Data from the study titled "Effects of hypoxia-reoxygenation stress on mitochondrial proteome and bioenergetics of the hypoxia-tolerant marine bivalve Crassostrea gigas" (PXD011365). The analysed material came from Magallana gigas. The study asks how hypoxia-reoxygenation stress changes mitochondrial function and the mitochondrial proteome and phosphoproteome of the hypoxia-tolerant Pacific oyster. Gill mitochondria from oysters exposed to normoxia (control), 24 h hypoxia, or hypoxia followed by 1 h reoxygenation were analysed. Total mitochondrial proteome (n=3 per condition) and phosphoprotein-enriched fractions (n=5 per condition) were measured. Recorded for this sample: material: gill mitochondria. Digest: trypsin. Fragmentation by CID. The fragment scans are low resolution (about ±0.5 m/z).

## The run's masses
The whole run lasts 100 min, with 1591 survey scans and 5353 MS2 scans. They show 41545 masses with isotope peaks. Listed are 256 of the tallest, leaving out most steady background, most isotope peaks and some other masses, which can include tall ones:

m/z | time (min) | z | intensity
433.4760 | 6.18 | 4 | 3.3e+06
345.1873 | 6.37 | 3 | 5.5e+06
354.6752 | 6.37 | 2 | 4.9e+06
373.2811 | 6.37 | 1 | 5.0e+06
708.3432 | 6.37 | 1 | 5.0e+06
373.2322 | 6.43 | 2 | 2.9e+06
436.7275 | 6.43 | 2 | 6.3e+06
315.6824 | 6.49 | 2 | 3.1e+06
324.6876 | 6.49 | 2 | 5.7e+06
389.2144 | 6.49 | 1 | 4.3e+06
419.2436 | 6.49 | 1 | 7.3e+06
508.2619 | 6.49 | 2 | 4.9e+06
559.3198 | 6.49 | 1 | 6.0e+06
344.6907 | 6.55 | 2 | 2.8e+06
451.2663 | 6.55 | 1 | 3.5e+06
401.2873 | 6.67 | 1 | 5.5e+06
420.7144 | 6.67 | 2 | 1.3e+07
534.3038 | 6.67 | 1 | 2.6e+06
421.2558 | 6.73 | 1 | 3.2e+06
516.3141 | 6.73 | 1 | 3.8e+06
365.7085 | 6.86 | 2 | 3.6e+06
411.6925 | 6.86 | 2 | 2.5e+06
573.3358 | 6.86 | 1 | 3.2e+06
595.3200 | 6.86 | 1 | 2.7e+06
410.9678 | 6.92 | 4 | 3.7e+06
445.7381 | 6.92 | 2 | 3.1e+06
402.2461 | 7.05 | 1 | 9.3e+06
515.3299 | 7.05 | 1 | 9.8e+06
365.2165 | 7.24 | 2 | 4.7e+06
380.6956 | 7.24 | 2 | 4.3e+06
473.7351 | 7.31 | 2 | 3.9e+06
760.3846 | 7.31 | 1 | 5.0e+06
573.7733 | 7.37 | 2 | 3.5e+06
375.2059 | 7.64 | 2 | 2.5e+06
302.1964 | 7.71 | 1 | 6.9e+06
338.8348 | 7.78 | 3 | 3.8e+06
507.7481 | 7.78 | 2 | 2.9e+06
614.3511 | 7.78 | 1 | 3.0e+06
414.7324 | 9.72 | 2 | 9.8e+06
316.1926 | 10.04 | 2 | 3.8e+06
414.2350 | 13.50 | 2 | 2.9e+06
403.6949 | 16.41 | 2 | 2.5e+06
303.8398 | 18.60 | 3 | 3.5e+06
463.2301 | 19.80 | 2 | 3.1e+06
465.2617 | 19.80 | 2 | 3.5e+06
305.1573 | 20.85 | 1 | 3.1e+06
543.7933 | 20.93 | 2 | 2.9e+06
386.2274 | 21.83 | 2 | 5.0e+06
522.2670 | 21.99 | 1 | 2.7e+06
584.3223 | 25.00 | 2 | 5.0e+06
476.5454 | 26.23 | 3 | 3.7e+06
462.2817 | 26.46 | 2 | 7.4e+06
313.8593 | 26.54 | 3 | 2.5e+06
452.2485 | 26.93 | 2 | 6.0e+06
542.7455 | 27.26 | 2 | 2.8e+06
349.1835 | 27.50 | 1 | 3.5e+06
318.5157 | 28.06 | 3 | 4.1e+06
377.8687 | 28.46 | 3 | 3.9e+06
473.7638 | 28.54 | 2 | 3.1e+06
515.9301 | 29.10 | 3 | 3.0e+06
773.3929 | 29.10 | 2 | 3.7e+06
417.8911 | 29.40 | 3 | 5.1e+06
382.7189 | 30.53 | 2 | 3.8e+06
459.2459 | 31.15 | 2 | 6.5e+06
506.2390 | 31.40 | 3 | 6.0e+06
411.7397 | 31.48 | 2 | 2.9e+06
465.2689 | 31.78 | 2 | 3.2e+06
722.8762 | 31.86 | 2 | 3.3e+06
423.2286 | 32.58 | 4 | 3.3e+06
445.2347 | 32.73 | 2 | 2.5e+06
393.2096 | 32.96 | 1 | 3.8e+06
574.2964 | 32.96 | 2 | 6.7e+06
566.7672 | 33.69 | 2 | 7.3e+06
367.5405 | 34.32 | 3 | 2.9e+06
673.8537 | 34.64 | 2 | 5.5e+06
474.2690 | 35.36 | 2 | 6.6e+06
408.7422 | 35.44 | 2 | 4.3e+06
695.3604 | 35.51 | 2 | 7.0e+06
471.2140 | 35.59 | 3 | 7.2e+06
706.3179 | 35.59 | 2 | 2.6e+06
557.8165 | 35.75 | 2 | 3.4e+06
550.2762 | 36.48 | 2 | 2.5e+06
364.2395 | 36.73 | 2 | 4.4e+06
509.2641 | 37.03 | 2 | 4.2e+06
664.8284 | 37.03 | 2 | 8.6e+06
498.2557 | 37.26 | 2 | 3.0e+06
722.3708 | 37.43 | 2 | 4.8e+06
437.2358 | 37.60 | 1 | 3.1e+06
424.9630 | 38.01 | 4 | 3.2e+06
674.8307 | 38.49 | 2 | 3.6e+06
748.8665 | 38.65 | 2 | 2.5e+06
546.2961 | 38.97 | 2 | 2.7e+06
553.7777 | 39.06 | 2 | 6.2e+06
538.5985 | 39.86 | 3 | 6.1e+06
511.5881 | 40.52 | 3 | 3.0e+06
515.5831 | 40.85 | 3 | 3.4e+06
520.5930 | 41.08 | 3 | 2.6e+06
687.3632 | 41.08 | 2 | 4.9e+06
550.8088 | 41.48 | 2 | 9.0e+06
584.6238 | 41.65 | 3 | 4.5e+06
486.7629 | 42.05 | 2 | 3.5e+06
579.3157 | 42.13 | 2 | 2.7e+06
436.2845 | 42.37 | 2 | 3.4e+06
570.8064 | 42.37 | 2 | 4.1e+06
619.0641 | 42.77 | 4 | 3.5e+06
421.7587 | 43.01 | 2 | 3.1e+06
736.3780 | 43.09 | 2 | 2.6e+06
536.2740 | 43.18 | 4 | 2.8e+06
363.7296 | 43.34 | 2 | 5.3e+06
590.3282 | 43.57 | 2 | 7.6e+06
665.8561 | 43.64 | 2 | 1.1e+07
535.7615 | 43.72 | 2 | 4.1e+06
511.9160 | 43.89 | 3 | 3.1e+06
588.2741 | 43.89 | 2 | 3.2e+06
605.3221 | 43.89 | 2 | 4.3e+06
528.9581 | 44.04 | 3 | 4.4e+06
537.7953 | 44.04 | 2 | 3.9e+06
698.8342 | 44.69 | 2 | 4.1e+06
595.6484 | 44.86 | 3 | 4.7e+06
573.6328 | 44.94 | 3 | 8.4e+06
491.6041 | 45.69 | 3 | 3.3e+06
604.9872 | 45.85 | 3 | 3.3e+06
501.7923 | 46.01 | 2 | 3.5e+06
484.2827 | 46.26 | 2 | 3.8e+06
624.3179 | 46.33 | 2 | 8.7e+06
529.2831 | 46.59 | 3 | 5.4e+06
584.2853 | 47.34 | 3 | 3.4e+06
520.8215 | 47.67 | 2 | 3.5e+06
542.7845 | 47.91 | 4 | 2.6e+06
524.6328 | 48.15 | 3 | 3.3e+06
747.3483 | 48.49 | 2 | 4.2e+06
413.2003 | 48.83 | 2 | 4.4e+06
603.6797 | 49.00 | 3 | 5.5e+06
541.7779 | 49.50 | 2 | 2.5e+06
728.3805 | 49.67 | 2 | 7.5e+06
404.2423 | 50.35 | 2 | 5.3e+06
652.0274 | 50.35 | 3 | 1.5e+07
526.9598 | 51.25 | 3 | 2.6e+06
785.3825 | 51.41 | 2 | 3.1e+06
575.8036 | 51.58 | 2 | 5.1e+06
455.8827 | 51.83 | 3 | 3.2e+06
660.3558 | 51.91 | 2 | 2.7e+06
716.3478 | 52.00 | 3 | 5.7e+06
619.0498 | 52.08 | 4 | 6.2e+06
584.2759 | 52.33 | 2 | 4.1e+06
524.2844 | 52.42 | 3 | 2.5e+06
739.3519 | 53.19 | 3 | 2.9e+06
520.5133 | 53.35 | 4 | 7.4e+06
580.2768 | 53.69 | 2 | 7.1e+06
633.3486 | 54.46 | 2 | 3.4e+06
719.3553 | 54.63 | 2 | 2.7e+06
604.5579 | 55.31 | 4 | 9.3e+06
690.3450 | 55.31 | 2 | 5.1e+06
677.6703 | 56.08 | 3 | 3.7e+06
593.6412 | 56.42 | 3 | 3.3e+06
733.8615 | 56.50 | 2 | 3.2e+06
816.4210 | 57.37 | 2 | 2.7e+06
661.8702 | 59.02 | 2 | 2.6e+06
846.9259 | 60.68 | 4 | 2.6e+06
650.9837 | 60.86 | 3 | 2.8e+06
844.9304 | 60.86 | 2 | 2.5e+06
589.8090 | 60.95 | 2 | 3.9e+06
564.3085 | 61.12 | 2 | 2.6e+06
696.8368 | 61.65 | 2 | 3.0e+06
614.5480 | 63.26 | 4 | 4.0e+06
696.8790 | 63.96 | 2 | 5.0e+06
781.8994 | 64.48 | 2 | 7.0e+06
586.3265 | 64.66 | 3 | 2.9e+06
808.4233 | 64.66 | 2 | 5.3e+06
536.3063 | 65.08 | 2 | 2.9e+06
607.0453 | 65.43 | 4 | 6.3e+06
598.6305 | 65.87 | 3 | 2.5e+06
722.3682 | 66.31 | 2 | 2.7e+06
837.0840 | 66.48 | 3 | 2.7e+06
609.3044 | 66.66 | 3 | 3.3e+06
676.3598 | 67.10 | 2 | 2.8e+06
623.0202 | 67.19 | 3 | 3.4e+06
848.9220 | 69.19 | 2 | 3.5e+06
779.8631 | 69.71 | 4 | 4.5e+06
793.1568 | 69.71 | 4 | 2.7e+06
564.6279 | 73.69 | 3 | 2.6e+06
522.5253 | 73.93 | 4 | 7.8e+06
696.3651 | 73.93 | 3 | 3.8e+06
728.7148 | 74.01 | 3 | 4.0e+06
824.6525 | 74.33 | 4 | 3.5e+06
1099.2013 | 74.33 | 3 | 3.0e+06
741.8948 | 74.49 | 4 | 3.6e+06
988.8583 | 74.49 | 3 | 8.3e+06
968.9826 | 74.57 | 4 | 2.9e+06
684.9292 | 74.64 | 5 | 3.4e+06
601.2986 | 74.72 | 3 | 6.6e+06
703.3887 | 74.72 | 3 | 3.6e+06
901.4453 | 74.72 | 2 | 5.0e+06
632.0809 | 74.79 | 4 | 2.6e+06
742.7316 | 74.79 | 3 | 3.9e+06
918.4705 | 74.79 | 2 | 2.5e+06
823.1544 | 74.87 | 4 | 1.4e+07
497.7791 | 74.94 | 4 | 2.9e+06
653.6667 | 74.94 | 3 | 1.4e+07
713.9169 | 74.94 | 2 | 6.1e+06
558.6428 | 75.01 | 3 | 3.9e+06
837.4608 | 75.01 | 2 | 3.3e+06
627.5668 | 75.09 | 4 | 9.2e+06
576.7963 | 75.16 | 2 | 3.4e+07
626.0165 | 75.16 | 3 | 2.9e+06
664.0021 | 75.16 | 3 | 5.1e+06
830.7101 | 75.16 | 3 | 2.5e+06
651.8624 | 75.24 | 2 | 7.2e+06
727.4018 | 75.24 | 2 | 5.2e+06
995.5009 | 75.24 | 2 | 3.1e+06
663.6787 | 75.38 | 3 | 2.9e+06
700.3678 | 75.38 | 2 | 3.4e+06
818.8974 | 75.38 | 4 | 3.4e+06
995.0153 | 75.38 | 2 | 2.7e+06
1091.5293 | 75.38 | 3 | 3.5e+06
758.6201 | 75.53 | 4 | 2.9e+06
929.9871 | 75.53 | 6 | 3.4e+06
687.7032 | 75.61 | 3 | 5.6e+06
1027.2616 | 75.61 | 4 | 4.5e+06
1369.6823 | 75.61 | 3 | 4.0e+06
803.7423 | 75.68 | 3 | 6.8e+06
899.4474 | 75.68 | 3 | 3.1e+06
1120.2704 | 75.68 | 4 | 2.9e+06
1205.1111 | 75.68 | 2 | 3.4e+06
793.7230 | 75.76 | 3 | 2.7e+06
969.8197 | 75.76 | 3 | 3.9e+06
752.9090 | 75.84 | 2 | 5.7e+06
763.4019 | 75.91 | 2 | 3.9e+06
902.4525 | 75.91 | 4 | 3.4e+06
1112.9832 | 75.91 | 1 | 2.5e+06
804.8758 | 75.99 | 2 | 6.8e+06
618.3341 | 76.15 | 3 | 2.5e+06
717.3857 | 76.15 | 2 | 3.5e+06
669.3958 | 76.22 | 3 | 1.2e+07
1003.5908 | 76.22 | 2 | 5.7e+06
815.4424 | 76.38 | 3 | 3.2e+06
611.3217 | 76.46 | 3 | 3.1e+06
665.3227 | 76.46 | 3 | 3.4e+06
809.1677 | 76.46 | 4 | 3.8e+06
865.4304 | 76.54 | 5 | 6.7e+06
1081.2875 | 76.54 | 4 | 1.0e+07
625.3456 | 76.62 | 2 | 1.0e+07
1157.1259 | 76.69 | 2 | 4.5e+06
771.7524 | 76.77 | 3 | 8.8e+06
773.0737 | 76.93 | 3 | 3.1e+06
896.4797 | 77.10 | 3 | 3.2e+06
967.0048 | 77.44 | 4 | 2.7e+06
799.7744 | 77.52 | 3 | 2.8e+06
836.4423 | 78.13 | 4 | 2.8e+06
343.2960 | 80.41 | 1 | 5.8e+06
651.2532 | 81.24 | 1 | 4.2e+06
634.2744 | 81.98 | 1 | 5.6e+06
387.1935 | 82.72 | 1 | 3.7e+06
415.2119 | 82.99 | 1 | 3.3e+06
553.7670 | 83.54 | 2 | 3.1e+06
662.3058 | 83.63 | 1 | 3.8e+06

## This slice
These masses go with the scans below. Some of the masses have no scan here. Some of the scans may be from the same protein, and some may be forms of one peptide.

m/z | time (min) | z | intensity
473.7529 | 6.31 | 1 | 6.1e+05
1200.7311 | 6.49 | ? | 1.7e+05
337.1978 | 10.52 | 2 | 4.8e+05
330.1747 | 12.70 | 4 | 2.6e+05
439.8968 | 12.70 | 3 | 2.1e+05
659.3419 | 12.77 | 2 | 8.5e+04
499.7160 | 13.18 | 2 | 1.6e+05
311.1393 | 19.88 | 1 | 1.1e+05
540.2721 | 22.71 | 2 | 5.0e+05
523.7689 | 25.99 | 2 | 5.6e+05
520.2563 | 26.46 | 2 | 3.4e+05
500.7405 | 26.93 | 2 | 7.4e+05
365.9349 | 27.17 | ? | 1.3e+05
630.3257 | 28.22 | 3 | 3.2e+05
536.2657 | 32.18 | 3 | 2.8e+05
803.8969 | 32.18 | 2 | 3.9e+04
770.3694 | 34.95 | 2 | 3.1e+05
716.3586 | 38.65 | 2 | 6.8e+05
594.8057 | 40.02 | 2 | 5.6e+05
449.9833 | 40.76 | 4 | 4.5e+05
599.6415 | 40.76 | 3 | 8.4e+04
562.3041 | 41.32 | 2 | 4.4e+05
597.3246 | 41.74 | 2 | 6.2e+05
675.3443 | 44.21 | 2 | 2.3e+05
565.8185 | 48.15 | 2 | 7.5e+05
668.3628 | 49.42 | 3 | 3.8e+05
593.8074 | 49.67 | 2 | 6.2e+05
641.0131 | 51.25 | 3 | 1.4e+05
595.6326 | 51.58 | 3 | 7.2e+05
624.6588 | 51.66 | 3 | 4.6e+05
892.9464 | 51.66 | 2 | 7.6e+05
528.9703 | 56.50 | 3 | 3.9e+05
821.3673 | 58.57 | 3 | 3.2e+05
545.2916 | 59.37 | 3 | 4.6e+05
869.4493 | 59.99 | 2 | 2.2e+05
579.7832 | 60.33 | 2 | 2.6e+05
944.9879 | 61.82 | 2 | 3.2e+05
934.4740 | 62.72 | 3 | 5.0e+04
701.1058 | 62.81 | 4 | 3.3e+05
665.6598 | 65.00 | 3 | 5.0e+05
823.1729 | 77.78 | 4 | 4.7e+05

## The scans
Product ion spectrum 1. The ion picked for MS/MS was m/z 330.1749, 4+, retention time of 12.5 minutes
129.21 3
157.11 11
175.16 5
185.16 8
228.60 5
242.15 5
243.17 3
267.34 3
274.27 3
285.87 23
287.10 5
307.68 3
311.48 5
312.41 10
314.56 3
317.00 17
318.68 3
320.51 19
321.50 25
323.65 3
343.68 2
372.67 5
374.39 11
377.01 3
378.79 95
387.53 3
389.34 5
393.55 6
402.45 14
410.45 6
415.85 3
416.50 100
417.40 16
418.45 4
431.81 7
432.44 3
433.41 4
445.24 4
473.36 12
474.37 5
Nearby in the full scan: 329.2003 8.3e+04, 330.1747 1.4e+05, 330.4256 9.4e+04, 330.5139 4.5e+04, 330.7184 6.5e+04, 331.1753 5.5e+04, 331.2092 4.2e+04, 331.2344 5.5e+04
What each peak is: y1 175.16 | y5²⁺ 317.00 | y6²⁺ 374.39 | y9³⁺ 378.79 | y10³⁺ 416.50 | b2 185.16 | a2 or y1-H2O 157.11
Putative peptide: ALRDDDVTKER
Assignment confidence: secure
Other possibilities: nothing close

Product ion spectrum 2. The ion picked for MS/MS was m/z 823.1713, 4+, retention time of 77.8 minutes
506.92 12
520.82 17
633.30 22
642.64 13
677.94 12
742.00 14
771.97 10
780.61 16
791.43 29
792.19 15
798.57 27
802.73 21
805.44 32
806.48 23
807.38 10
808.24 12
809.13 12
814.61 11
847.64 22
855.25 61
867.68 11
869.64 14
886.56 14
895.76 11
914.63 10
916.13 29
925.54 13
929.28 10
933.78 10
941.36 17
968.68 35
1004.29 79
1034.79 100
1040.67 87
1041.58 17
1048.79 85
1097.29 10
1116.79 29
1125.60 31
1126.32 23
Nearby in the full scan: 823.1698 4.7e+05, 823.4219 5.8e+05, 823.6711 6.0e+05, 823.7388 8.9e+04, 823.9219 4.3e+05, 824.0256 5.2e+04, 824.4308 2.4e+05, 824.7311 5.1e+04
What each peak is: y12²⁺ 742.00 | y13²⁺ 798.57 | y14²⁺ 855.25 | y16²⁺ 968.68 | y17²⁺ 1004.29 | y19²⁺ 1097.29 | y20²⁺ 1125.60 | b8 941.36 | b9²⁺ 520.82 | b12²⁺ 642.64 | b13²⁺ 677.94 | b15²⁺ 791.43 | b24³⁺ 916.13 | b28³⁺ 1048.79 | y27³⁺ or b9 1040.67
Putative peptide: AVEDFHNQVGSVANLILDEFRDQFGDLLK
Assignment confidence: probable
Other possibilities: nothing close

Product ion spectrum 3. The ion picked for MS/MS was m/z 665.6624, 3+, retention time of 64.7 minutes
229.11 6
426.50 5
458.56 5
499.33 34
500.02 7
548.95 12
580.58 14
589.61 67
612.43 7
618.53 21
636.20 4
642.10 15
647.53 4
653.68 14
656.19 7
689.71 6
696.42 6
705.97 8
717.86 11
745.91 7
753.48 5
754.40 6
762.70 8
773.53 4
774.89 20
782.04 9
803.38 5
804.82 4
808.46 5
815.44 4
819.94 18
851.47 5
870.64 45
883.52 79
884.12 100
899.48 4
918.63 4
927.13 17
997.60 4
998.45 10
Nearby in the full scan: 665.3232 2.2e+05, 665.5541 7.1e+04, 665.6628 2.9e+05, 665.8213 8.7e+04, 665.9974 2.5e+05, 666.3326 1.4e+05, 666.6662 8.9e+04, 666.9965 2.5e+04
What each peak is: y8 997.60 | y8²⁺ 499.33 | y9²⁺ 548.95 | y11²⁺ 705.97 | y12²⁺ 762.70 | y13²⁺ 819.94 | y14²⁺ 870.64 | y14³⁺ 580.58 | y15²⁺ 927.13 | y15³⁺ 618.53 | b8 899.48 | b9 998.45 | y12-H2O²⁺ 753.48 | b7-NH3 696.42 | y10²⁺ or y16³⁺ 642.10
Putative peptide: AAITDIQWVPDHMEVNR
Assignment confidence: secure
Other possibilities: nothing close

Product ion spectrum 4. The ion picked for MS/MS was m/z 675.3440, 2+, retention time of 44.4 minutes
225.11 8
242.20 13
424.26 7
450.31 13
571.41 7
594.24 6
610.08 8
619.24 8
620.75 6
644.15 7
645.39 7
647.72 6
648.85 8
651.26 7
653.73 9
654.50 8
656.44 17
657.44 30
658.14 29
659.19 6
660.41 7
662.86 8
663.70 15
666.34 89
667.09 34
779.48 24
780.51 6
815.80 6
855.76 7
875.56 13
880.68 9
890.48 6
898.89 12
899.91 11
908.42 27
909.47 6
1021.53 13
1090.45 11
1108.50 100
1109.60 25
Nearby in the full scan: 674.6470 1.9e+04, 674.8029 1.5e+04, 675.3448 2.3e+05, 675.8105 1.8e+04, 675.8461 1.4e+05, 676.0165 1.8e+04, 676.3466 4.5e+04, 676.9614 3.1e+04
What each peak is: y4 450.31 | y7 779.48 | y8 908.42 | y9 1021.53 | y10 1108.50 | b2 242.20 | b5 571.41 | b6 658.14 | y8-H2O 890.48 | y10-H2O 1090.45 | y11-H2O²⁺ 610.08 | b2-NH3 225.11 | b4-H2O 424.26 | parent-H2O²⁺ 666.34 | b6 13C 659.19 | y7 13C 780.51 | y8 13C 909.47 | y10 13C 1109.60
Putative peptide: IQSLESELSESK
Assignment confidence: secure
Other possibilities: nothing close

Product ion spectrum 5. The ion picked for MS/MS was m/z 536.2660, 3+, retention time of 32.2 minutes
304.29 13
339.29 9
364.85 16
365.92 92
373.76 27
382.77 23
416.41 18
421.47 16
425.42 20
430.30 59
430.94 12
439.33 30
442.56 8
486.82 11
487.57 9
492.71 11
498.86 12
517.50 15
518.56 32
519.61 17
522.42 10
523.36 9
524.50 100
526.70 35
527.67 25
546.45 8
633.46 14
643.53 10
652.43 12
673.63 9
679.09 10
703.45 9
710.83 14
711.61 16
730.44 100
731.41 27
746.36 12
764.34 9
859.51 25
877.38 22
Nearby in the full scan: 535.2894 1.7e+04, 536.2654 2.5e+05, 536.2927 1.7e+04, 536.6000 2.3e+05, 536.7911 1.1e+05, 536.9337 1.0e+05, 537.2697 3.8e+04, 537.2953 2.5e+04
What each peak is: y2 304.29 | y4 546.45 | y5 633.46 | y6 730.44 | y6²⁺ 365.92 | y12²⁺ 679.09 | y13³⁺ 498.86 | b6²⁺ 339.29 | b7 764.34 | b7²⁺ 382.77 | b8 877.38 | b8²⁺ 439.33 | b12²⁺ 652.43 | b8-H2O²⁺ 430.30 | b12-H2O²⁺ 643.53 | y6 13C 731.41
Putative peptide: (ac)-AHTTHSSLPSIEER
Assignment confidence: secure
Other possibilities: nothing close

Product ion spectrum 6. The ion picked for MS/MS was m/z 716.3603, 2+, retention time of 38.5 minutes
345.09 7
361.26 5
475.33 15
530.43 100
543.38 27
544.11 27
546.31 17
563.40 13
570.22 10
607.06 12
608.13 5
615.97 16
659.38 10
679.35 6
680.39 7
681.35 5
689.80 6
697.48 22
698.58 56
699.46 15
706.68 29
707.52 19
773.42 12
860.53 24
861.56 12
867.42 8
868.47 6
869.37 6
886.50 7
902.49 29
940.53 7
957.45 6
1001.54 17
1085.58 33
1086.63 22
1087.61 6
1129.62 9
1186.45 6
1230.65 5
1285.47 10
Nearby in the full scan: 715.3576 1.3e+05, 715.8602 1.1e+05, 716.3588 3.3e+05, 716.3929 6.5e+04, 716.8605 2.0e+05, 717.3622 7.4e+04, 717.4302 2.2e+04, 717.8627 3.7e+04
What each peak is: y3 361.26 | y4 475.33 | y5 546.31 | y8 902.49 | y9 1001.54 | y10 1129.62 | y11 1230.65 | y11²⁺ 615.97 | b5 530.43 | b8 886.50 | b9 957.45 | b11 1186.45 | y11-H2O²⁺ 607.06 | b8-NH3 869.37 | b9-NH3 940.53 | y6 or b6 659.38 | y7 or b7 773.42
Putative peptide: NSTQVENLANDVK
Assignment confidence: secure
Other possibilities: nothing close

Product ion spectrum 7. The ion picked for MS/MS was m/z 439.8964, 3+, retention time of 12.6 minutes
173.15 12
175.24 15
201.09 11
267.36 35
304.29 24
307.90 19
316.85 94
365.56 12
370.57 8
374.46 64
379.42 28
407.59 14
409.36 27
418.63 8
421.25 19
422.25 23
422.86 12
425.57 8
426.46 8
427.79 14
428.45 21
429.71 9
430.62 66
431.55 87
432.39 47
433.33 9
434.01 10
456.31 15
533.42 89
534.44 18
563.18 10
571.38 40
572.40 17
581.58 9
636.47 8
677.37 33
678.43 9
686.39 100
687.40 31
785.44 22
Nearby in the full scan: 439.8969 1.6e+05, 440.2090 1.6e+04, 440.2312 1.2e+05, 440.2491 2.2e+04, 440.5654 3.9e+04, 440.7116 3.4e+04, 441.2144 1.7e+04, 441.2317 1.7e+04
The same neutral mass as scan 1, at another charge and at about the same time. Recurring here: that scan's y1, y5²⁺ and y6²⁺.
What each peak is: y1 175.24 | y2 304.29 | y3 432.39 | y4 533.42 | y4²⁺ 267.36 | y5²⁺ 316.85 | y6²⁺ 374.46 | y7²⁺ 431.55 | b4 456.31 | b5 571.38 | b6 686.39 | b7 785.44 | y5-H2O²⁺ 307.90 | parent-H2O³⁺ 434.01 | y3 13C 433.33 | y4 13C 534.44 | b6 13C 687.40
Putative peptide: ALRDDDVTKER
Assignment confidence: secure
Other possibilities: nothing close

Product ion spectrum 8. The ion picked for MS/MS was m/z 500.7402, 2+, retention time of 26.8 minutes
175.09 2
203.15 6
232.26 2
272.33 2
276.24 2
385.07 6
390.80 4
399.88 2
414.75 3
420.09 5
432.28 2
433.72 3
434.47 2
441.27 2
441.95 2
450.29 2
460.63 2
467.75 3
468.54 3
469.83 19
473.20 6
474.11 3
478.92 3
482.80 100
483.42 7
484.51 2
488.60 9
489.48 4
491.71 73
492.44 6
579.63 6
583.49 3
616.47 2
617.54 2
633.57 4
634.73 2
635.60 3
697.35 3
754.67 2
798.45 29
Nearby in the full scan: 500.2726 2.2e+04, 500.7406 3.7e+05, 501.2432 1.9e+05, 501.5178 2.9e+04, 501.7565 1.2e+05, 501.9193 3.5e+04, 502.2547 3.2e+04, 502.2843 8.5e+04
What each peak is: y5 697.35 | y6 798.45 | b2 203.15 | a2 175.09 | a3 276.24 | parent-H2O²⁺ 491.71
Putative peptide: TTTNYSWK
Assignment confidence: secure
Other possibilities: nothing close

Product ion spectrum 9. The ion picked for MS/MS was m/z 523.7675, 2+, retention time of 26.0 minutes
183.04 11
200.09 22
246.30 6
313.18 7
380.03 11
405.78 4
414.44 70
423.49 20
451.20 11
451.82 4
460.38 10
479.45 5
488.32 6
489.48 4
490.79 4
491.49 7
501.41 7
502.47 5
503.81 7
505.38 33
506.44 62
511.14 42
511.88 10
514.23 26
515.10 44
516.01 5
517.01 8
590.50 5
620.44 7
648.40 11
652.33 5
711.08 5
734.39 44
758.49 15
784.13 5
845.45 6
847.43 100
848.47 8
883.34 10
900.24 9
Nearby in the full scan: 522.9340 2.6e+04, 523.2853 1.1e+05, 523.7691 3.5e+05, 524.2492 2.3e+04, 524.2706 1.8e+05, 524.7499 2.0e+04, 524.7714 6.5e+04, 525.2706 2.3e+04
What each peak is: y5 620.44 | y6 734.39 | y7 847.43 | y8²⁺ 488.32 | b2 200.09 | b3 313.18 | b2-NH3 183.04 | b6-H2O 652.33 | b8-NH3 883.34 | parent-H2O²⁺ 515.10 | y7 13C 848.47
Putative peptide: AQLNENMVK
Assignment confidence: secure
Other possibilities: nothing close

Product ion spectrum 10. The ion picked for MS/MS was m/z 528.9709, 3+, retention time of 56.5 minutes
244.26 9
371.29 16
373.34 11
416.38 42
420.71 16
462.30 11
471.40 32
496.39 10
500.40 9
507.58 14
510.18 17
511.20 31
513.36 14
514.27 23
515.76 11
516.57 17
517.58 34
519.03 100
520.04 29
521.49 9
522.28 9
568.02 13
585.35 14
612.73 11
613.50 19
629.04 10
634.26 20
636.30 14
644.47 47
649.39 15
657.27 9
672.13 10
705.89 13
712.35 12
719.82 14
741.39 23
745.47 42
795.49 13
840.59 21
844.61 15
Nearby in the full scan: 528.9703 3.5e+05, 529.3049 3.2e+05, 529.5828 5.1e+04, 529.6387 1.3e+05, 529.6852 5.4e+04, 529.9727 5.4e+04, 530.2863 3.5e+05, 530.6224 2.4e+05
What each peak is: y3 416.38 | y5 644.47 | y6 745.47 | y6²⁺ 373.34 | y7 844.61 | b4 500.40 | b5 613.50 | b7 840.59 | b8²⁺ 471.40 | b10²⁺ 585.35 | b11²⁺ 649.39 | b12²⁺ 705.89 | y4-H2O 513.36 | b9-H2O²⁺ 519.03 | b3 or b6²⁺ 371.29
Putative peptide: KIEELQVTIDQLR
Assignment confidence: secure
Other possibilities: nothing close

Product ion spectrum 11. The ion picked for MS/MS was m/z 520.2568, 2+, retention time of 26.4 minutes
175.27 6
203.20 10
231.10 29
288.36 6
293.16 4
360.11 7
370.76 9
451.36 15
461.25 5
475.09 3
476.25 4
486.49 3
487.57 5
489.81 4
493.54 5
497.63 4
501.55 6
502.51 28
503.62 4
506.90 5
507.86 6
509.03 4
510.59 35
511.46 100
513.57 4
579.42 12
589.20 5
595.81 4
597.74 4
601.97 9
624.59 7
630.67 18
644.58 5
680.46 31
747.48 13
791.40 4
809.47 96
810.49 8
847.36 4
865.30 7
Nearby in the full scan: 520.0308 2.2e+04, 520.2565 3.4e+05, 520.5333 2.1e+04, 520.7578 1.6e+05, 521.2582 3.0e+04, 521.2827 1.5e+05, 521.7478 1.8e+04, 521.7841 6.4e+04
What each peak is: y1 175.27 | y2 288.36 | y3 451.36 | y4 579.42 | y5 680.46 | y6 809.47 | b2 231.10 | b3 360.11 | b4 461.25 | b5 589.20 | y6-H2O 791.40 | b7-H2O 847.36 | a2 203.20 | parent-H2O²⁺ 511.46 | y6 13C 810.49
Putative peptide: TEETQYLR
Assignment confidence: secure
Other possibilities: nothing close

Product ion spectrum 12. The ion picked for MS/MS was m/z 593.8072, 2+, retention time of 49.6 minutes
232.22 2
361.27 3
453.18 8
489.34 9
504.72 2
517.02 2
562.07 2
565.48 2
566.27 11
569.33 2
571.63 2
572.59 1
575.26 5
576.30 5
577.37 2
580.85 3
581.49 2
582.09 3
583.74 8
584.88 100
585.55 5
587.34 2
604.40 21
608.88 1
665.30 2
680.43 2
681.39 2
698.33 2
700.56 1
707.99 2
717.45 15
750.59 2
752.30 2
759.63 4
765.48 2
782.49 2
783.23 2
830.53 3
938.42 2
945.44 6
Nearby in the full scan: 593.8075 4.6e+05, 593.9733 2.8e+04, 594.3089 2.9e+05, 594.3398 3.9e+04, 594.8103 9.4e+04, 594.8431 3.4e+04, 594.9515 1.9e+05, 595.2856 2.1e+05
What each peak is: y2 232.22 | y3 361.27 | y4 489.34 | y5 604.40 | y6 717.45 | y7 830.53 | y8 945.44 | b4-NH3 453.18 | b5-NH3 566.27 | b6-H2O 680.43 | parent-H2O²⁺ 584.88
Putative peptide: QLDLLDQEGR
Assignment confidence: secure
Other possibilities: nothing close

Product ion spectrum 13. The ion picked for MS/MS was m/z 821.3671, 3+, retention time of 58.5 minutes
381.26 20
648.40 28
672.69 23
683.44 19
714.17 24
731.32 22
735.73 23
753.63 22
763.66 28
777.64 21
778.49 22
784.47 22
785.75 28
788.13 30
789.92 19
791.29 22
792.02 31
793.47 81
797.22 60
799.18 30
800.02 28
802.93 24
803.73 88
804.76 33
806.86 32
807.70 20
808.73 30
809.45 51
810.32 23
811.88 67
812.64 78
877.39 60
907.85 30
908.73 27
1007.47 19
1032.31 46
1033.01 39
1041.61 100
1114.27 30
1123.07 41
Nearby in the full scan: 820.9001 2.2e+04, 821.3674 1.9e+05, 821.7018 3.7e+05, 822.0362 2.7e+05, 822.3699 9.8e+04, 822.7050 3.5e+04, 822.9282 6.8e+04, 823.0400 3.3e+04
What each peak is: y3 381.26 | y6 648.40 | y7 763.66 | y9 877.39 | b13²⁺ 683.44 | b15²⁺ 793.47 | b18²⁺ 907.85 | b21²⁺ 1041.61 | b22²⁺ 1123.07 | b15-H2O²⁺ 784.47 | b22-H2O²⁺ 1114.27 | a10 1007.47
Putative peptide: GVATM(ox)PEIGYDNTGYGGDPAVYQA
Assignment confidence: uncertain
Other possibilities: nothing close

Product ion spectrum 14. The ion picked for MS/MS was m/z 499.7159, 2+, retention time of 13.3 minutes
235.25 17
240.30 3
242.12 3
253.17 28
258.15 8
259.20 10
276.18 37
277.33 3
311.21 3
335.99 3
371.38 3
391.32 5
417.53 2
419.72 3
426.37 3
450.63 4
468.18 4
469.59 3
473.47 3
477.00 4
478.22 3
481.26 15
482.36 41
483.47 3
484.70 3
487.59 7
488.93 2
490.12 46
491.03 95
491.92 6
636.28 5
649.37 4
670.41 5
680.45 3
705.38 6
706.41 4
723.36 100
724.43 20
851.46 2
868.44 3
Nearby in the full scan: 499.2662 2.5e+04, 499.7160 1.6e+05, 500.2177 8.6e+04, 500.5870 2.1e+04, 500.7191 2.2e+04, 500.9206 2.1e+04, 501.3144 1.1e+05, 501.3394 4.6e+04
What each peak is: y3 391.32 | y5 636.28 | y6 723.36 | y7 851.46 | y7²⁺ 426.37 | b2-H2O or y2-H2O 258.15 | y2-NH3 or b2-NH3 259.20 | y2 or b2 276.18 | parent-H2O²⁺ 491.03 | y6 13C 724.43
Putative peptide: FQSNMDEK
Assignment confidence: secure
Other possibilities: nothing close

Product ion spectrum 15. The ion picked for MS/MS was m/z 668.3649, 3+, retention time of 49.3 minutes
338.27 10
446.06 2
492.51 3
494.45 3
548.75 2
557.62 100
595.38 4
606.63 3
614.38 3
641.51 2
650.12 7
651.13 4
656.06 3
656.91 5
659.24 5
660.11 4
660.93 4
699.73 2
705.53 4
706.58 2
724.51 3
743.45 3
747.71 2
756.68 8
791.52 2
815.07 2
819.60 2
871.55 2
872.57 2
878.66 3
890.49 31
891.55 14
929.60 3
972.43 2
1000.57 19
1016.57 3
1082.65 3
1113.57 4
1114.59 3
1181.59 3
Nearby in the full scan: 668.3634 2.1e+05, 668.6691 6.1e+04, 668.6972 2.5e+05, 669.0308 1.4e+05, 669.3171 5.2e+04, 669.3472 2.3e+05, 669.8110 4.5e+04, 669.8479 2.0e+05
What each peak is: y4 492.51 | y7 791.52 | y9 1016.57 | y10 1113.57 | y10²⁺ 557.62 | y12²⁺ 650.12 | y13²⁺ 699.73 | b6 705.53 | b8 890.49 | b8²⁺ 446.06 | b9²⁺ 494.45 | b14²⁺ 756.68 | b16²⁺ 878.66 | b6 13C 706.58 | b8 13C 891.55 | y10 13C 1114.59
Putative peptide: LHIIEVGQPPQGNQPFTK
Assignment confidence: probable
Other possibilities: nothing close

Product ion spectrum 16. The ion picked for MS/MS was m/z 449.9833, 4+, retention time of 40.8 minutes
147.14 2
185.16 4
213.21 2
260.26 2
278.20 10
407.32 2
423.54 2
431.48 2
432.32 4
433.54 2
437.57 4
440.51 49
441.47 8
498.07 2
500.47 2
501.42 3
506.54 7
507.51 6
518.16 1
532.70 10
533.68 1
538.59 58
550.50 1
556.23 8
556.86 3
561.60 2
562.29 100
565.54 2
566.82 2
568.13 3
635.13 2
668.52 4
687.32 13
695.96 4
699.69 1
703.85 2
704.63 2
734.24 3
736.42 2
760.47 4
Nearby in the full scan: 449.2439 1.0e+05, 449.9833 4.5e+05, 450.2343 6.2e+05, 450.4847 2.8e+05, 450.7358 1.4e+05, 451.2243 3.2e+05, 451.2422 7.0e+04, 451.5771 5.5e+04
What each peak is: y2 278.20 | y8²⁺ 506.54 | y13³⁺ 538.59 | y14³⁺ 562.29 | b2 185.16 | b12²⁺ 695.96 | b13²⁺ 760.47 | y13-H2O³⁺ or y13-NH3³⁺ 532.70 | b12-NH3²⁺ or b12-H2O²⁺ 687.32
Putative peptide: LANTEKEFKSELEMK
Assignment confidence: secure
Other possibilities: nothing close

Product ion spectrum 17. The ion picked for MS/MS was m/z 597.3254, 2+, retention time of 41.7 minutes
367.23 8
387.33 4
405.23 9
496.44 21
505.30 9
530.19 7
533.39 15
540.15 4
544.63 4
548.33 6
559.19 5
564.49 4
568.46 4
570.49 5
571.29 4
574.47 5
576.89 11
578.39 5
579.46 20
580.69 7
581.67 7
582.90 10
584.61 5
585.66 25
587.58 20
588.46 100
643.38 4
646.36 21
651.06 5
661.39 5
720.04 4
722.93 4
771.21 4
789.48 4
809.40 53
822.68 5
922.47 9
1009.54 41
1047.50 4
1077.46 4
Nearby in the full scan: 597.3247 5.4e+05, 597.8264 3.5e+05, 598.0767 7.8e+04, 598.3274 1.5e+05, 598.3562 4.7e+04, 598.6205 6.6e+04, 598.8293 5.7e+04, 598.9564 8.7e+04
What each peak is: y3 405.23 | y4 533.39 | y5 646.36 | y6 809.40 | y7 922.47 | y8 1009.54 | y8²⁺ 505.30 | b5 548.33 | b6 661.39 | b7 789.48 | b9 1047.50 | y8-H2O²⁺ 496.44 | b4-H2O 367.23 | b6-H2O 643.38 | parent-H2O²⁺ 588.46
Putative peptide: LASIYLQEEK
Assignment confidence: secure
Other possibilities: nothing close

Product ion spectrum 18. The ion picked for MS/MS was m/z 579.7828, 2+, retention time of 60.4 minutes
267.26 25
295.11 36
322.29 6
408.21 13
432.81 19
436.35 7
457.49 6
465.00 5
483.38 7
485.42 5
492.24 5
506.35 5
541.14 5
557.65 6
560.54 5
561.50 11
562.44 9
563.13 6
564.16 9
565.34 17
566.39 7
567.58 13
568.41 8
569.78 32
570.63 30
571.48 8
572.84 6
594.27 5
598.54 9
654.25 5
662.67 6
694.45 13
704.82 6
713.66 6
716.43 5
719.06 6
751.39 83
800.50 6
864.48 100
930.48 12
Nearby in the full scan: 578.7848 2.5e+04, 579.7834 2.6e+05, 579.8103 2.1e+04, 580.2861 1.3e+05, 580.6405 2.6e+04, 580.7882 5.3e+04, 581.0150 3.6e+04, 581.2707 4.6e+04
What each peak is: y2 322.29 | y3 436.35 | y4 565.34 | y5 694.45 | y6 751.39 | y7 864.48 | y7²⁺ 432.81 | y8²⁺ 506.35 | b2 295.11 | b3 408.21 | b5 594.27 | a2 267.26
Putative peptide: FFLGEENFR
Assignment confidence: secure
Other possibilities: nothing close

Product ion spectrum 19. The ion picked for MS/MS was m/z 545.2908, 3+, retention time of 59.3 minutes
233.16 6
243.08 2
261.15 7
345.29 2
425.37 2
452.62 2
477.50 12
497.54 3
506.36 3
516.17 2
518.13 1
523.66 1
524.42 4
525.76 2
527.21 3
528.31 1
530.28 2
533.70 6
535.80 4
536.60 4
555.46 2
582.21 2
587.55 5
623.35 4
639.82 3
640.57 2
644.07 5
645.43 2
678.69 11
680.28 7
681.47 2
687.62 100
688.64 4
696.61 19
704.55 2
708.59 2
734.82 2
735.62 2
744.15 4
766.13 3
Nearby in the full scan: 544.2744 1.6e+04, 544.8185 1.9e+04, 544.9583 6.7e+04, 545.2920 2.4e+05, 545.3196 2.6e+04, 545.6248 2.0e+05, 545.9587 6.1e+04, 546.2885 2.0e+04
What each peak is: y4 524.42 | y5 623.35 | y10²⁺ 587.55 | y11²⁺ 644.07 | y12²⁺ 687.62 | b2 261.15 | a2 233.16 | y12-H2O²⁺ or b12-NH3²⁺ 678.69
Putative peptide: FLSLDHQGLVVYDK
Assignment confidence: secure
Other possibilities: nothing close

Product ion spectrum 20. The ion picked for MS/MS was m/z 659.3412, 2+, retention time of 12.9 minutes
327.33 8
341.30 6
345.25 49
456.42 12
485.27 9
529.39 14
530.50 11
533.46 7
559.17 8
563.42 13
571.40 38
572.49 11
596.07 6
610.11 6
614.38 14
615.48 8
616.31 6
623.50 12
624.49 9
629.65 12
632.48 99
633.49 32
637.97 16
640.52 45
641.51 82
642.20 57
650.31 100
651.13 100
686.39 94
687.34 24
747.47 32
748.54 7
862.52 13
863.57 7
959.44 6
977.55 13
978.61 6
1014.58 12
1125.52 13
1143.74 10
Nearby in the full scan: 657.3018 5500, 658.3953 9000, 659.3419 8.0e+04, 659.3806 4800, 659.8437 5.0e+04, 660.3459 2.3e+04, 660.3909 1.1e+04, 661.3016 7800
Same neutral mass as scan 7, in a different charge state and at about the same time. Recurring here: scan 7's b4, b5, b6 and y4.
What each peak is: y4 533.46 | y5 632.48 | y6 747.47 | y7 862.52 | y8 977.55 | b3 341.30 | b4 456.42 | b5 571.40 | b6 686.39 | b9 1014.58 | b10 1143.74 | y5-H2O 614.38 | y8-H2O 959.44 | parent-H2O²⁺ 650.31 | b5 13C 572.49 | y5 13C 633.49 | b6 13C 687.34 | y6 13C 748.54 | y7 13C 863.57 | y8 13C 978.61
Putative peptide: ALRDDDVTKER
Assignment confidence: secure
Other possibilities: nothing close

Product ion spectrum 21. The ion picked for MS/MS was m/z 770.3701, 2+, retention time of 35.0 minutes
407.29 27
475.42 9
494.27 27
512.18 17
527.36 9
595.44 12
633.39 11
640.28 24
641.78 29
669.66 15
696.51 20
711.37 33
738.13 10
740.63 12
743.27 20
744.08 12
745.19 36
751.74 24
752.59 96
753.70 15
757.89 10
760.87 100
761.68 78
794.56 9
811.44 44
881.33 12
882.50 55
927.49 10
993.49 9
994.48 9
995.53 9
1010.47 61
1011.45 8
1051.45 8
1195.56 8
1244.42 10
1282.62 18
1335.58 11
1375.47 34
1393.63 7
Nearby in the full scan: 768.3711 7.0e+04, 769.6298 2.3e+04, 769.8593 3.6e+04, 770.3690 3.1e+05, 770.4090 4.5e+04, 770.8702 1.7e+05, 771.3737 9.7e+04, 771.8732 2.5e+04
What each peak is: y3 407.29 | y4 494.27 | y5 595.44 | y6 696.51 | y7 811.44 | y8 882.50 | y9 1010.47 | y11 1195.56 | y12 1282.62 | y12²⁺ 641.78 | b13 1393.63 | y9-NH3 993.49 | b5-H2O 512.18 | b6-H2O 640.28 | b7-H2O 711.37 | b9-H2O 927.49 | parent-H2O²⁺ 760.87 | y9 13C 1011.45
Putative peptide: EQSGQQADTTSFIK
Assignment confidence: secure
Other possibilities: nothing close

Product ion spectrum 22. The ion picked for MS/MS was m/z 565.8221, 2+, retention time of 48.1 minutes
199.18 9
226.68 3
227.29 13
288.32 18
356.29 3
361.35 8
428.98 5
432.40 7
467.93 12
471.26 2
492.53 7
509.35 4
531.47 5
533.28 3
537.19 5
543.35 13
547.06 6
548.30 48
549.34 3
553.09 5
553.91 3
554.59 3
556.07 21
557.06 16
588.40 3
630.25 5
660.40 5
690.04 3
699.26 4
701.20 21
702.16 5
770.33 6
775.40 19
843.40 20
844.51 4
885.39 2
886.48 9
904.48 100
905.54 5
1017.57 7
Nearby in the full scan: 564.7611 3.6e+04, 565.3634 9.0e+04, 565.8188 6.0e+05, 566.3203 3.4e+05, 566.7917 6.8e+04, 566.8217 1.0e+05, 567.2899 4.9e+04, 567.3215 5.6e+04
What each peak is: y3 361.35 | y4 432.40 | y5 531.47 | y6 660.40 | y7 775.40 | y8 904.48 | y9 1017.57 | y9²⁺ 509.35 | b2 227.29 | b3 356.29 | b4 471.26 | b6 699.26 | b7 770.33 | y8-H2O 886.48 | a2 199.18 | a8 843.40 | y8 13C 905.54
Putative peptide: ILEDEVATLK
Assignment confidence: secure
Other possibilities: nothing close

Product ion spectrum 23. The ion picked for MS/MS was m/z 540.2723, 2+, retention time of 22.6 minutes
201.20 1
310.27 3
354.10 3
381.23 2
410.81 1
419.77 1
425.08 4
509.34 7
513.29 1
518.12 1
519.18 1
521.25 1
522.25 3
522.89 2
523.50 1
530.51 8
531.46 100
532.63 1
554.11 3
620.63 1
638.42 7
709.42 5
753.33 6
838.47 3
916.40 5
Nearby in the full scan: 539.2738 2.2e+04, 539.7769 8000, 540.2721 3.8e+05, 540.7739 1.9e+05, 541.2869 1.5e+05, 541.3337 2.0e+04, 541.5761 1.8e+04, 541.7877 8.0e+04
What each peak is: y2 310.27 | y3 381.23 | y4 509.34 | y5 638.42 | y6 709.42 | y7 838.47 | b3-NH3 354.10 | b7-NH3 753.33 | b8-NH3 916.40 | parent-H2O²⁺ 531.46
Putative peptide: QLEAEQAYK
Assignment confidence: secure
Other possibilities: nothing close

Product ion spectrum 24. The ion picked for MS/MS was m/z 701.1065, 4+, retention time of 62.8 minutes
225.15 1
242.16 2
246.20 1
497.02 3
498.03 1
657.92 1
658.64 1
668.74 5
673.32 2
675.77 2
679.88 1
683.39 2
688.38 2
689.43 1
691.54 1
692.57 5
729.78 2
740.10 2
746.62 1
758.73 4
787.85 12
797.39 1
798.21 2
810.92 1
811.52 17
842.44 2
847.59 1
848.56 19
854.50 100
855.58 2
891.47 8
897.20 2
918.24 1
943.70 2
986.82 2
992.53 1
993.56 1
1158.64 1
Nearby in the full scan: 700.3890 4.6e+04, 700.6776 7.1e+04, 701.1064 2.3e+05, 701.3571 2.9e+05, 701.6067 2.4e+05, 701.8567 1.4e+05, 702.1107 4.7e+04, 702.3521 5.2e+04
What each peak is: y12²⁺ 740.10 | y19³⁺ 758.73 | y20³⁺ 787.85 | y21³⁺ 811.52 | y23³⁺ 897.20 | b2 242.16 | y22-NH3³⁺ or y22-H2O³⁺ 848.56
Putative peptide: LQEASSTIHQIDEYKAIQEELEAR
Assignment confidence: secure
Other possibilities: nothing close

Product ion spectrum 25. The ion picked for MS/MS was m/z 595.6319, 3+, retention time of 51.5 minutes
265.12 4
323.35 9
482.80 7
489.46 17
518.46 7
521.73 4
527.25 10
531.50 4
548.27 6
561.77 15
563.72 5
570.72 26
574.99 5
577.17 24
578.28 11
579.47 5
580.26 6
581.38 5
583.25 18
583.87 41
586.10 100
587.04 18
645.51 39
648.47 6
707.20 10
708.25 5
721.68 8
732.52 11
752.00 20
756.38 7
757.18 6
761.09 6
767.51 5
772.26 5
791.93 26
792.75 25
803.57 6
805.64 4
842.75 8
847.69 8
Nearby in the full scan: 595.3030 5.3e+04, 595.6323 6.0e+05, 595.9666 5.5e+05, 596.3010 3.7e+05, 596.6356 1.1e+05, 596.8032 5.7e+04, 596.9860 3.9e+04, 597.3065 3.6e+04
What each peak is: y5 645.51 | y5²⁺ 323.35 | y6 732.52 | y7 803.57 | y14²⁺ 761.09 | y15²⁺ 842.75 | b2 265.12 | b10²⁺ 527.25 | b11²⁺ 570.72 | y4-NH3 531.50 | y14-H2O²⁺ 752.00 | b9-H2O²⁺ 482.80 | b11-H2O²⁺ 561.77
Putative peptide: TYSQTNTGEASPFLIR
Assignment confidence: probable
Other possibilities: nothing close

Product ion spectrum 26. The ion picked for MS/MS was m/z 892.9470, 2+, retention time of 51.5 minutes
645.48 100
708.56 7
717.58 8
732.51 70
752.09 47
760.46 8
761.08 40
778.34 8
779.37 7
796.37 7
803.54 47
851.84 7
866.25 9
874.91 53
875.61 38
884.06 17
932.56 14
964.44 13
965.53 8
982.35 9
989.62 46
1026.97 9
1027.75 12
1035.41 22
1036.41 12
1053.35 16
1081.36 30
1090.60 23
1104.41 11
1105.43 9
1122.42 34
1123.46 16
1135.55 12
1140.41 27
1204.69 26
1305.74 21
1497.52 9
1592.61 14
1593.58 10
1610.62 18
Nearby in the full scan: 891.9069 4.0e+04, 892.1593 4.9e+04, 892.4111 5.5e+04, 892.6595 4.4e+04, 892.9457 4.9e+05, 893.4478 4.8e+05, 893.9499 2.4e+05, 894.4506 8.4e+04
Same neutral mass as scan 25, at another charge and at about the same time. The peaks in common include that scan's y5, y6, y7 and y14²⁺.
What each peak is: y5 645.48 | y6 732.51 | y7 803.54 | y8 932.56 | y9 989.62 | y10 1090.60 | y11 1204.69 | y12 1305.74 | y13²⁺ 717.58 | y14²⁺ 761.08 | b7 796.37 | b9 982.35 | b10 1053.35 | b11 1140.41 | y13-H2O²⁺ 708.56 | y14-H2O²⁺ 752.09 | b7-H2O 778.34 | b9-H2O 964.44 | b10-H2O 1035.41 | b11-H2O 1122.42 | parent-H2O²⁺ 884.06 | b10-H2O 13C 1036.41
Putative peptide: TYSQTNTGEASPFLIR
Assignment confidence: secure
Other possibilities: nothing close

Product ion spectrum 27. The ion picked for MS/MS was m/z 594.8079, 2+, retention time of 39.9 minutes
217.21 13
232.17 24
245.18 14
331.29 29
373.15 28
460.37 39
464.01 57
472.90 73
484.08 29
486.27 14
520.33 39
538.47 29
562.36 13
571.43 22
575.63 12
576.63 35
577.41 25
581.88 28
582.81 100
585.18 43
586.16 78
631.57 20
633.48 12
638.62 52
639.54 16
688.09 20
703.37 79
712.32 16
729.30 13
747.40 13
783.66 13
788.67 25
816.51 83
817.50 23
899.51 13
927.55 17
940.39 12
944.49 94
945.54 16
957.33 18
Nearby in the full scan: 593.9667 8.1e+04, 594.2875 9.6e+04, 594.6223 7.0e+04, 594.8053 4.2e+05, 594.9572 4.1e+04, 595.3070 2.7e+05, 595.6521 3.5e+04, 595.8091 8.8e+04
What each peak is: y2 232.17 | y3 331.29 | y4 460.37 | y6 703.37 | y7 816.51 | y8 944.49 | y8²⁺ 472.90 | y9²⁺ 538.47 | b2 245.18 | b3 373.15 | b4 486.27 | b6 729.30 | b8 957.33 | y8-NH3 927.55 | b6-NH3 712.32 | b8-NH3 940.39 | a2 217.21 | parent-H2O²⁺ 586.16 | y7 13C 817.50 | y8 13C 945.54
Putative peptide: IMQLNEEVGR
Assignment confidence: secure
Other possibilities: nothing close

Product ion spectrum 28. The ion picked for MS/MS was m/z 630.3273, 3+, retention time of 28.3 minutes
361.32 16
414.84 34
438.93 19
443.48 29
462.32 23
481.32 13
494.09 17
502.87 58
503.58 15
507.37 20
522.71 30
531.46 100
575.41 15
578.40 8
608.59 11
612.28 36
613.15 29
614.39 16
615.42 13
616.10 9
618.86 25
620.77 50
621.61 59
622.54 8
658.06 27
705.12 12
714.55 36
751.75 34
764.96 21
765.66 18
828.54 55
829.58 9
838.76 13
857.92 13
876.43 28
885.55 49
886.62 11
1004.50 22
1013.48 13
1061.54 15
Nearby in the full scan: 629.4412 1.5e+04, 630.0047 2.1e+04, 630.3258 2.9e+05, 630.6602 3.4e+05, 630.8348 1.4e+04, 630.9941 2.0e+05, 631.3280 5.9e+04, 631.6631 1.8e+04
What each peak is: y3 361.32 | y4 462.32 | y5 575.41 | y8 828.54 | y8²⁺ 414.84 | y9 885.55 | y9²⁺ 443.48 | y10 1013.48 | y10²⁺ 507.37 | y14²⁺ 705.12 | y17²⁺ 838.76 | b5 481.32 | b6 578.40 | b9 876.43 | b9²⁺ 438.93 | b10 1004.50 | b10²⁺ 502.87 | b11 1061.54 | b11²⁺ 531.46 | b14²⁺ 658.06 | b15²⁺ 714.55 | b16²⁺ 764.96 | b18²⁺ or y18-H2O²⁺ 857.92 | y8 13C 829.58 | y9 13C 886.62
Putative peptide: RGPP(ox)GPP(ox)GQQGPVGLTGER
Assignment confidence: favoured
Other possibilities: nothing close

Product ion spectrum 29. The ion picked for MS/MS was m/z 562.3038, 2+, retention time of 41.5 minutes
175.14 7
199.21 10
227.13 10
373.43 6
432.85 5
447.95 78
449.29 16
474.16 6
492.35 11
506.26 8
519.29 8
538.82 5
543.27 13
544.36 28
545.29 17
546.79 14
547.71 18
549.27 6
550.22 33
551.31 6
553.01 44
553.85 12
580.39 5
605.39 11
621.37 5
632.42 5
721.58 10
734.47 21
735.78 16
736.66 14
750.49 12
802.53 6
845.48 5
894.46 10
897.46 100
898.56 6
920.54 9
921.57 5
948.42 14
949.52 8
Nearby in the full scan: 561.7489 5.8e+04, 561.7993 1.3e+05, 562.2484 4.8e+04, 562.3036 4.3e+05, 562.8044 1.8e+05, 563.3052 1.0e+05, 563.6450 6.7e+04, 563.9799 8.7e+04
What each peak is: y5 492.35 | y6 605.39 | y7 734.47 | y8 897.46 | y8²⁺ 449.29 | b2 227.13 | b4 519.29 | b5 632.42 | b8 920.54 | y5-H2O 474.16 | a2 199.21 | parent-H2O²⁺ 553.01 | y8 13C 898.56 | b8 13C 921.57
Putative peptide: LIYELNSSGK
Assignment confidence: secure
Other possibilities: nothing close

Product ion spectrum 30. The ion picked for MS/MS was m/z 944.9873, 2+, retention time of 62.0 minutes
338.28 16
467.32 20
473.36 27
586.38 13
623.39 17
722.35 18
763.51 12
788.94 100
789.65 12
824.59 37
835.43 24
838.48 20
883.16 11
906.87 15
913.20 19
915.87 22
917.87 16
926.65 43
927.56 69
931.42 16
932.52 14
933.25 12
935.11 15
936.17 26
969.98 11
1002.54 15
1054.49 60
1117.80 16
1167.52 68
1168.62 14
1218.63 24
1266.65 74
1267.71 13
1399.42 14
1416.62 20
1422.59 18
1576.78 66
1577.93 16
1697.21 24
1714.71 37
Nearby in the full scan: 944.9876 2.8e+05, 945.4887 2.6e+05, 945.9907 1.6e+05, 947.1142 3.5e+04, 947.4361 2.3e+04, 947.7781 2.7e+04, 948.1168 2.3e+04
What each peak is: y2 338.28 | y3 467.32 | y6 838.48 | y8 1054.49 | y9 1167.52 | y10 1266.65 | y13 1576.78 | y13²⁺ 788.94 | y14²⁺ 824.59 | b7 623.39 | b8 722.35 | b9 835.43 | b14 1422.59 | b16 1714.71 | parent-H2O²⁺ 936.17 | y9 13C 1168.62 | y10 13C 1267.71 | y13 13C 1577.93
Putative peptide: AGIAPNVVLTDEEIEYR
Assignment confidence: secure
Other possibilities: nothing close

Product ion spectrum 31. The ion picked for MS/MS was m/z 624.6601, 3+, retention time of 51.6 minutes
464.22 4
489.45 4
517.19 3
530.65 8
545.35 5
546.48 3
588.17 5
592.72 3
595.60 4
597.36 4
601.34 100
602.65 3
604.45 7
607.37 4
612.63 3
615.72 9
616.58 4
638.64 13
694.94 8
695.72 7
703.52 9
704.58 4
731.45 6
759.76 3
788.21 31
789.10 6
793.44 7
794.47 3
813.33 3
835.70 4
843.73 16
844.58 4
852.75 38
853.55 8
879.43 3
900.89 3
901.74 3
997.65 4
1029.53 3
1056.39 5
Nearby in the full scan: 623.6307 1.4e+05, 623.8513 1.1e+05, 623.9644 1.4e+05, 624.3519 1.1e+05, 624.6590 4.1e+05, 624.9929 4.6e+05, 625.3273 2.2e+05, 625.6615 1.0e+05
What each peak is: y4 489.45 | y5 604.45 | y6 703.52 | y11²⁺ 638.64 | y12²⁺ 694.94 | y14²⁺ 788.21 | y15²⁺ 852.75 | y16³⁺ 601.34 | b6 597.36 | b8 813.33 | b10 1056.39 | y15-H2O²⁺ 843.73 | y6 13C 704.58
Putative peptide: APEGEITDDQLVDTLKK
Assignment confidence: secure
Other possibilities: nothing close

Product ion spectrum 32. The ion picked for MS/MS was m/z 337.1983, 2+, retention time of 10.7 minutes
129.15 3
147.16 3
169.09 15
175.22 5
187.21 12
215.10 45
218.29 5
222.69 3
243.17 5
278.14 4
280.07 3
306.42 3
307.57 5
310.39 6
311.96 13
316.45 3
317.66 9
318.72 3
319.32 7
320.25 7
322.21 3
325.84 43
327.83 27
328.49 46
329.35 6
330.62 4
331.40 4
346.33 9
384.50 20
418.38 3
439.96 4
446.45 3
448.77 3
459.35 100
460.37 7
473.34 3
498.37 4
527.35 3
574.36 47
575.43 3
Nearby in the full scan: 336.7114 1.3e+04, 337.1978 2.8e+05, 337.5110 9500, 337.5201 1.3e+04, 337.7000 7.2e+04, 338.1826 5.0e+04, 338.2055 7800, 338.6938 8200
What each peak is: -
Putative peptide: none found

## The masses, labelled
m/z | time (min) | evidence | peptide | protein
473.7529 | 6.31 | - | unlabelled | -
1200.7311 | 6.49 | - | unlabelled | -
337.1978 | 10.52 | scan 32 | unlabelled | -
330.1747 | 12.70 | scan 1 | ALRDDDVTKER | Tetratricopeptide repeat protein 18 (K1QMG5)
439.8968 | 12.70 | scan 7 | ALRDDDVTKER | Tetratricopeptide repeat protein 18 (K1QMG5)
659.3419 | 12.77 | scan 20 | ALRDDDVTKER | Tetratricopeptide repeat protein 18 (K1QMG5)
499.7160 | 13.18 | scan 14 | FQSNMDEK | Forkhead-associated domain-containing protein 1 (K1QJE3)
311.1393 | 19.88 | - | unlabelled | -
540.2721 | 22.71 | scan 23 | QLEAEQAYK | Tetratricopeptide repeat protein 18 (K1QMG5)
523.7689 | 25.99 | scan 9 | AQLNENMVK | Clathrin heavy chain (A0A8W8KCV2)
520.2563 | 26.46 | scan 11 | TEETQYLR | Forkhead-associated domain-containing protein 1 (K1QJE3)
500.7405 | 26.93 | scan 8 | TTTNYSWK | Metalloendopeptidase (A0A8W8P5E3)
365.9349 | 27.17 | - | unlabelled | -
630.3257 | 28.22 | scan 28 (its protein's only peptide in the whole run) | RGPP(ox)GPP(ox)GQQGPVGLTGER (uncertain) | Collagen alpha-2(I) chain (A0A8W8NCS6), if the peptide is right (rests on one peptide)
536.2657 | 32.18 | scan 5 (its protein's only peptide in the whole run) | (ac)-AHTTHSSLPSIEER | Doublecortin domain-containing protein (A0A8W8N8K8) (rests on one peptide)
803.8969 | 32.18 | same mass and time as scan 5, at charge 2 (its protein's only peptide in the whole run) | (ac)-AHTTHSSLPSIEER | Doublecortin domain-containing protein (A0A8W8N8K8) (rests on one peptide)
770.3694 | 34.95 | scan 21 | EQSGQQADTTSFIK | LTD domain-containing protein (A0A8W8N3D5)
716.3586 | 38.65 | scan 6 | NSTQVENLANDVK | Forkhead-associated domain-containing protein 1 (K1QJE3)
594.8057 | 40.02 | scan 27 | IMQLNEEVGR | Forkhead-associated domain-containing protein 1 (K1QJE3)
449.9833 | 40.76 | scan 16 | LANTEKEFKSELEMK | Forkhead-associated domain-containing protein 1 (K1QJE3)
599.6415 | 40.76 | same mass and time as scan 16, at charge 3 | LANTEKEFKSELEMK | Forkhead-associated domain-containing protein 1 (K1QJE3)
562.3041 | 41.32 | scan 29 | LIYELNSSGK | Tetratricopeptide repeat protein 18 (K1QMG5)
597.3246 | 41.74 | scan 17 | LASIYLQEEK | Tetratricopeptide repeat protein 18 (K1QMG5)
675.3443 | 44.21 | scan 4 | IQSLESELSESK | LTD domain-containing protein (A0A8W8N3D5)
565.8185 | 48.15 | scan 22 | ILEDEVATLK | LTD domain-containing protein (A0A8W8N3D5)
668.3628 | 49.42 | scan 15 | LHIIEVGQPPQGNQPFTK | Clathrin heavy chain (A0A8W8KCV2)
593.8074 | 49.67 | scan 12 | QLDLLDQEGR | Forkhead-associated domain-containing protein 1 (K1QJE3)
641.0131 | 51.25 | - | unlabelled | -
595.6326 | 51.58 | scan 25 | TYSQTNTGEASPFLIR | Metalloendopeptidase (A0A8W8P5E3)
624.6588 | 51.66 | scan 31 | APEGEITDDQLVDTLKK | Forkhead-associated domain-containing protein 1 (K1QJE3)
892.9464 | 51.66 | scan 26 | TYSQTNTGEASPFLIR | Metalloendopeptidase (A0A8W8P5E3)
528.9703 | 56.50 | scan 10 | KIEELQVTIDQLR | Forkhead-associated domain-containing protein 1 (K1QJE3)
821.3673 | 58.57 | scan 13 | GVATM(ox)PEIGYDNTGYGGDPAVYQA (uncertain) | Fibropellin-1 (A0A8W8JHD7), if the peptide is right
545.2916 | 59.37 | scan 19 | FLSLDHQGLVVYDK | Fibropellin-1 (A0A8W8JHD7)
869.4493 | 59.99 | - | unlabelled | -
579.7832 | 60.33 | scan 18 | FFLGEENFR | Aminopeptidase N (A0A8W8MFB7)
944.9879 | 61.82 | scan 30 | AGIAPNVVLTDEEIEYR | WD repeat-containing protein 63 (A0A8W8NI90)
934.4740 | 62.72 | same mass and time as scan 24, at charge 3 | LQEASSTIHQIDEYKAIQEELEAR | Forkhead-associated domain-containing protein 1 (K1QJE3)
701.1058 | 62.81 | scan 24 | LQEASSTIHQIDEYKAIQEELEAR | Forkhead-associated domain-containing protein 1 (K1QJE3)
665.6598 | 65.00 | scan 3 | AAITDIQWVPDHMEVNR | WD repeat-containing protein 63 (A0A8W8NI90)
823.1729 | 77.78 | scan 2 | AVEDFHNQVGSVANLILDEFRDQFGDLLK | Tetratricopeptide repeat protein 18 (K1QMG5)

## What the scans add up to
- Scans 1, 2, 7, 17, 20, 23 and 29: 5 peptides of Tetratricopeptide repeat protein 18 (CGI_10023650, K1QMG5, Magallana gigas). These scans cover residues 533-561, 579-588, 800-810, 1031-1040 and 1108-1116 of its 1146 residues.
- Scans 3 and 30: 2 peptides of WD repeat-containing protein 63 (A0A8W8NI90, Magallana gigas). These scans cover residues 742-758 and 1115-1131 of its 1163 residues.
- Scans 4, 21 and 22: 3 peptides of LTD domain-containing protein (A0A8W8N3D5, Magallana gigas). These scans cover residues 246-259, 263-272 and 335-346 of its 1156 residues.
- Scans 6, 10, 11, 12, 14, 16, 24, 27 and 31: 9 peptides of Forkhead-associated domain-containing protein 1 (CGI_10014985, K1QJE3, Magallana gigas). These scans cover residues 246-255, 525-541, 678-692, 744-756, 770-793, 1013-1020, 1041-1050, 1252-1264 and 1267-1274 of its 1386 residues.
- Scans 8, 25 and 26: 2 peptides of Metalloendopeptidase (A0A8W8P5E3, Magallana gigas). These scans cover residues 454-469 and 653-660 of its 1228 residues.
- Scans 9 and 15: 2 peptides of Clathrin heavy chain (A0A8W8KCV2, Magallana gigas). These scans cover residues 234-251 and 1120-1128 of its 1686 residues.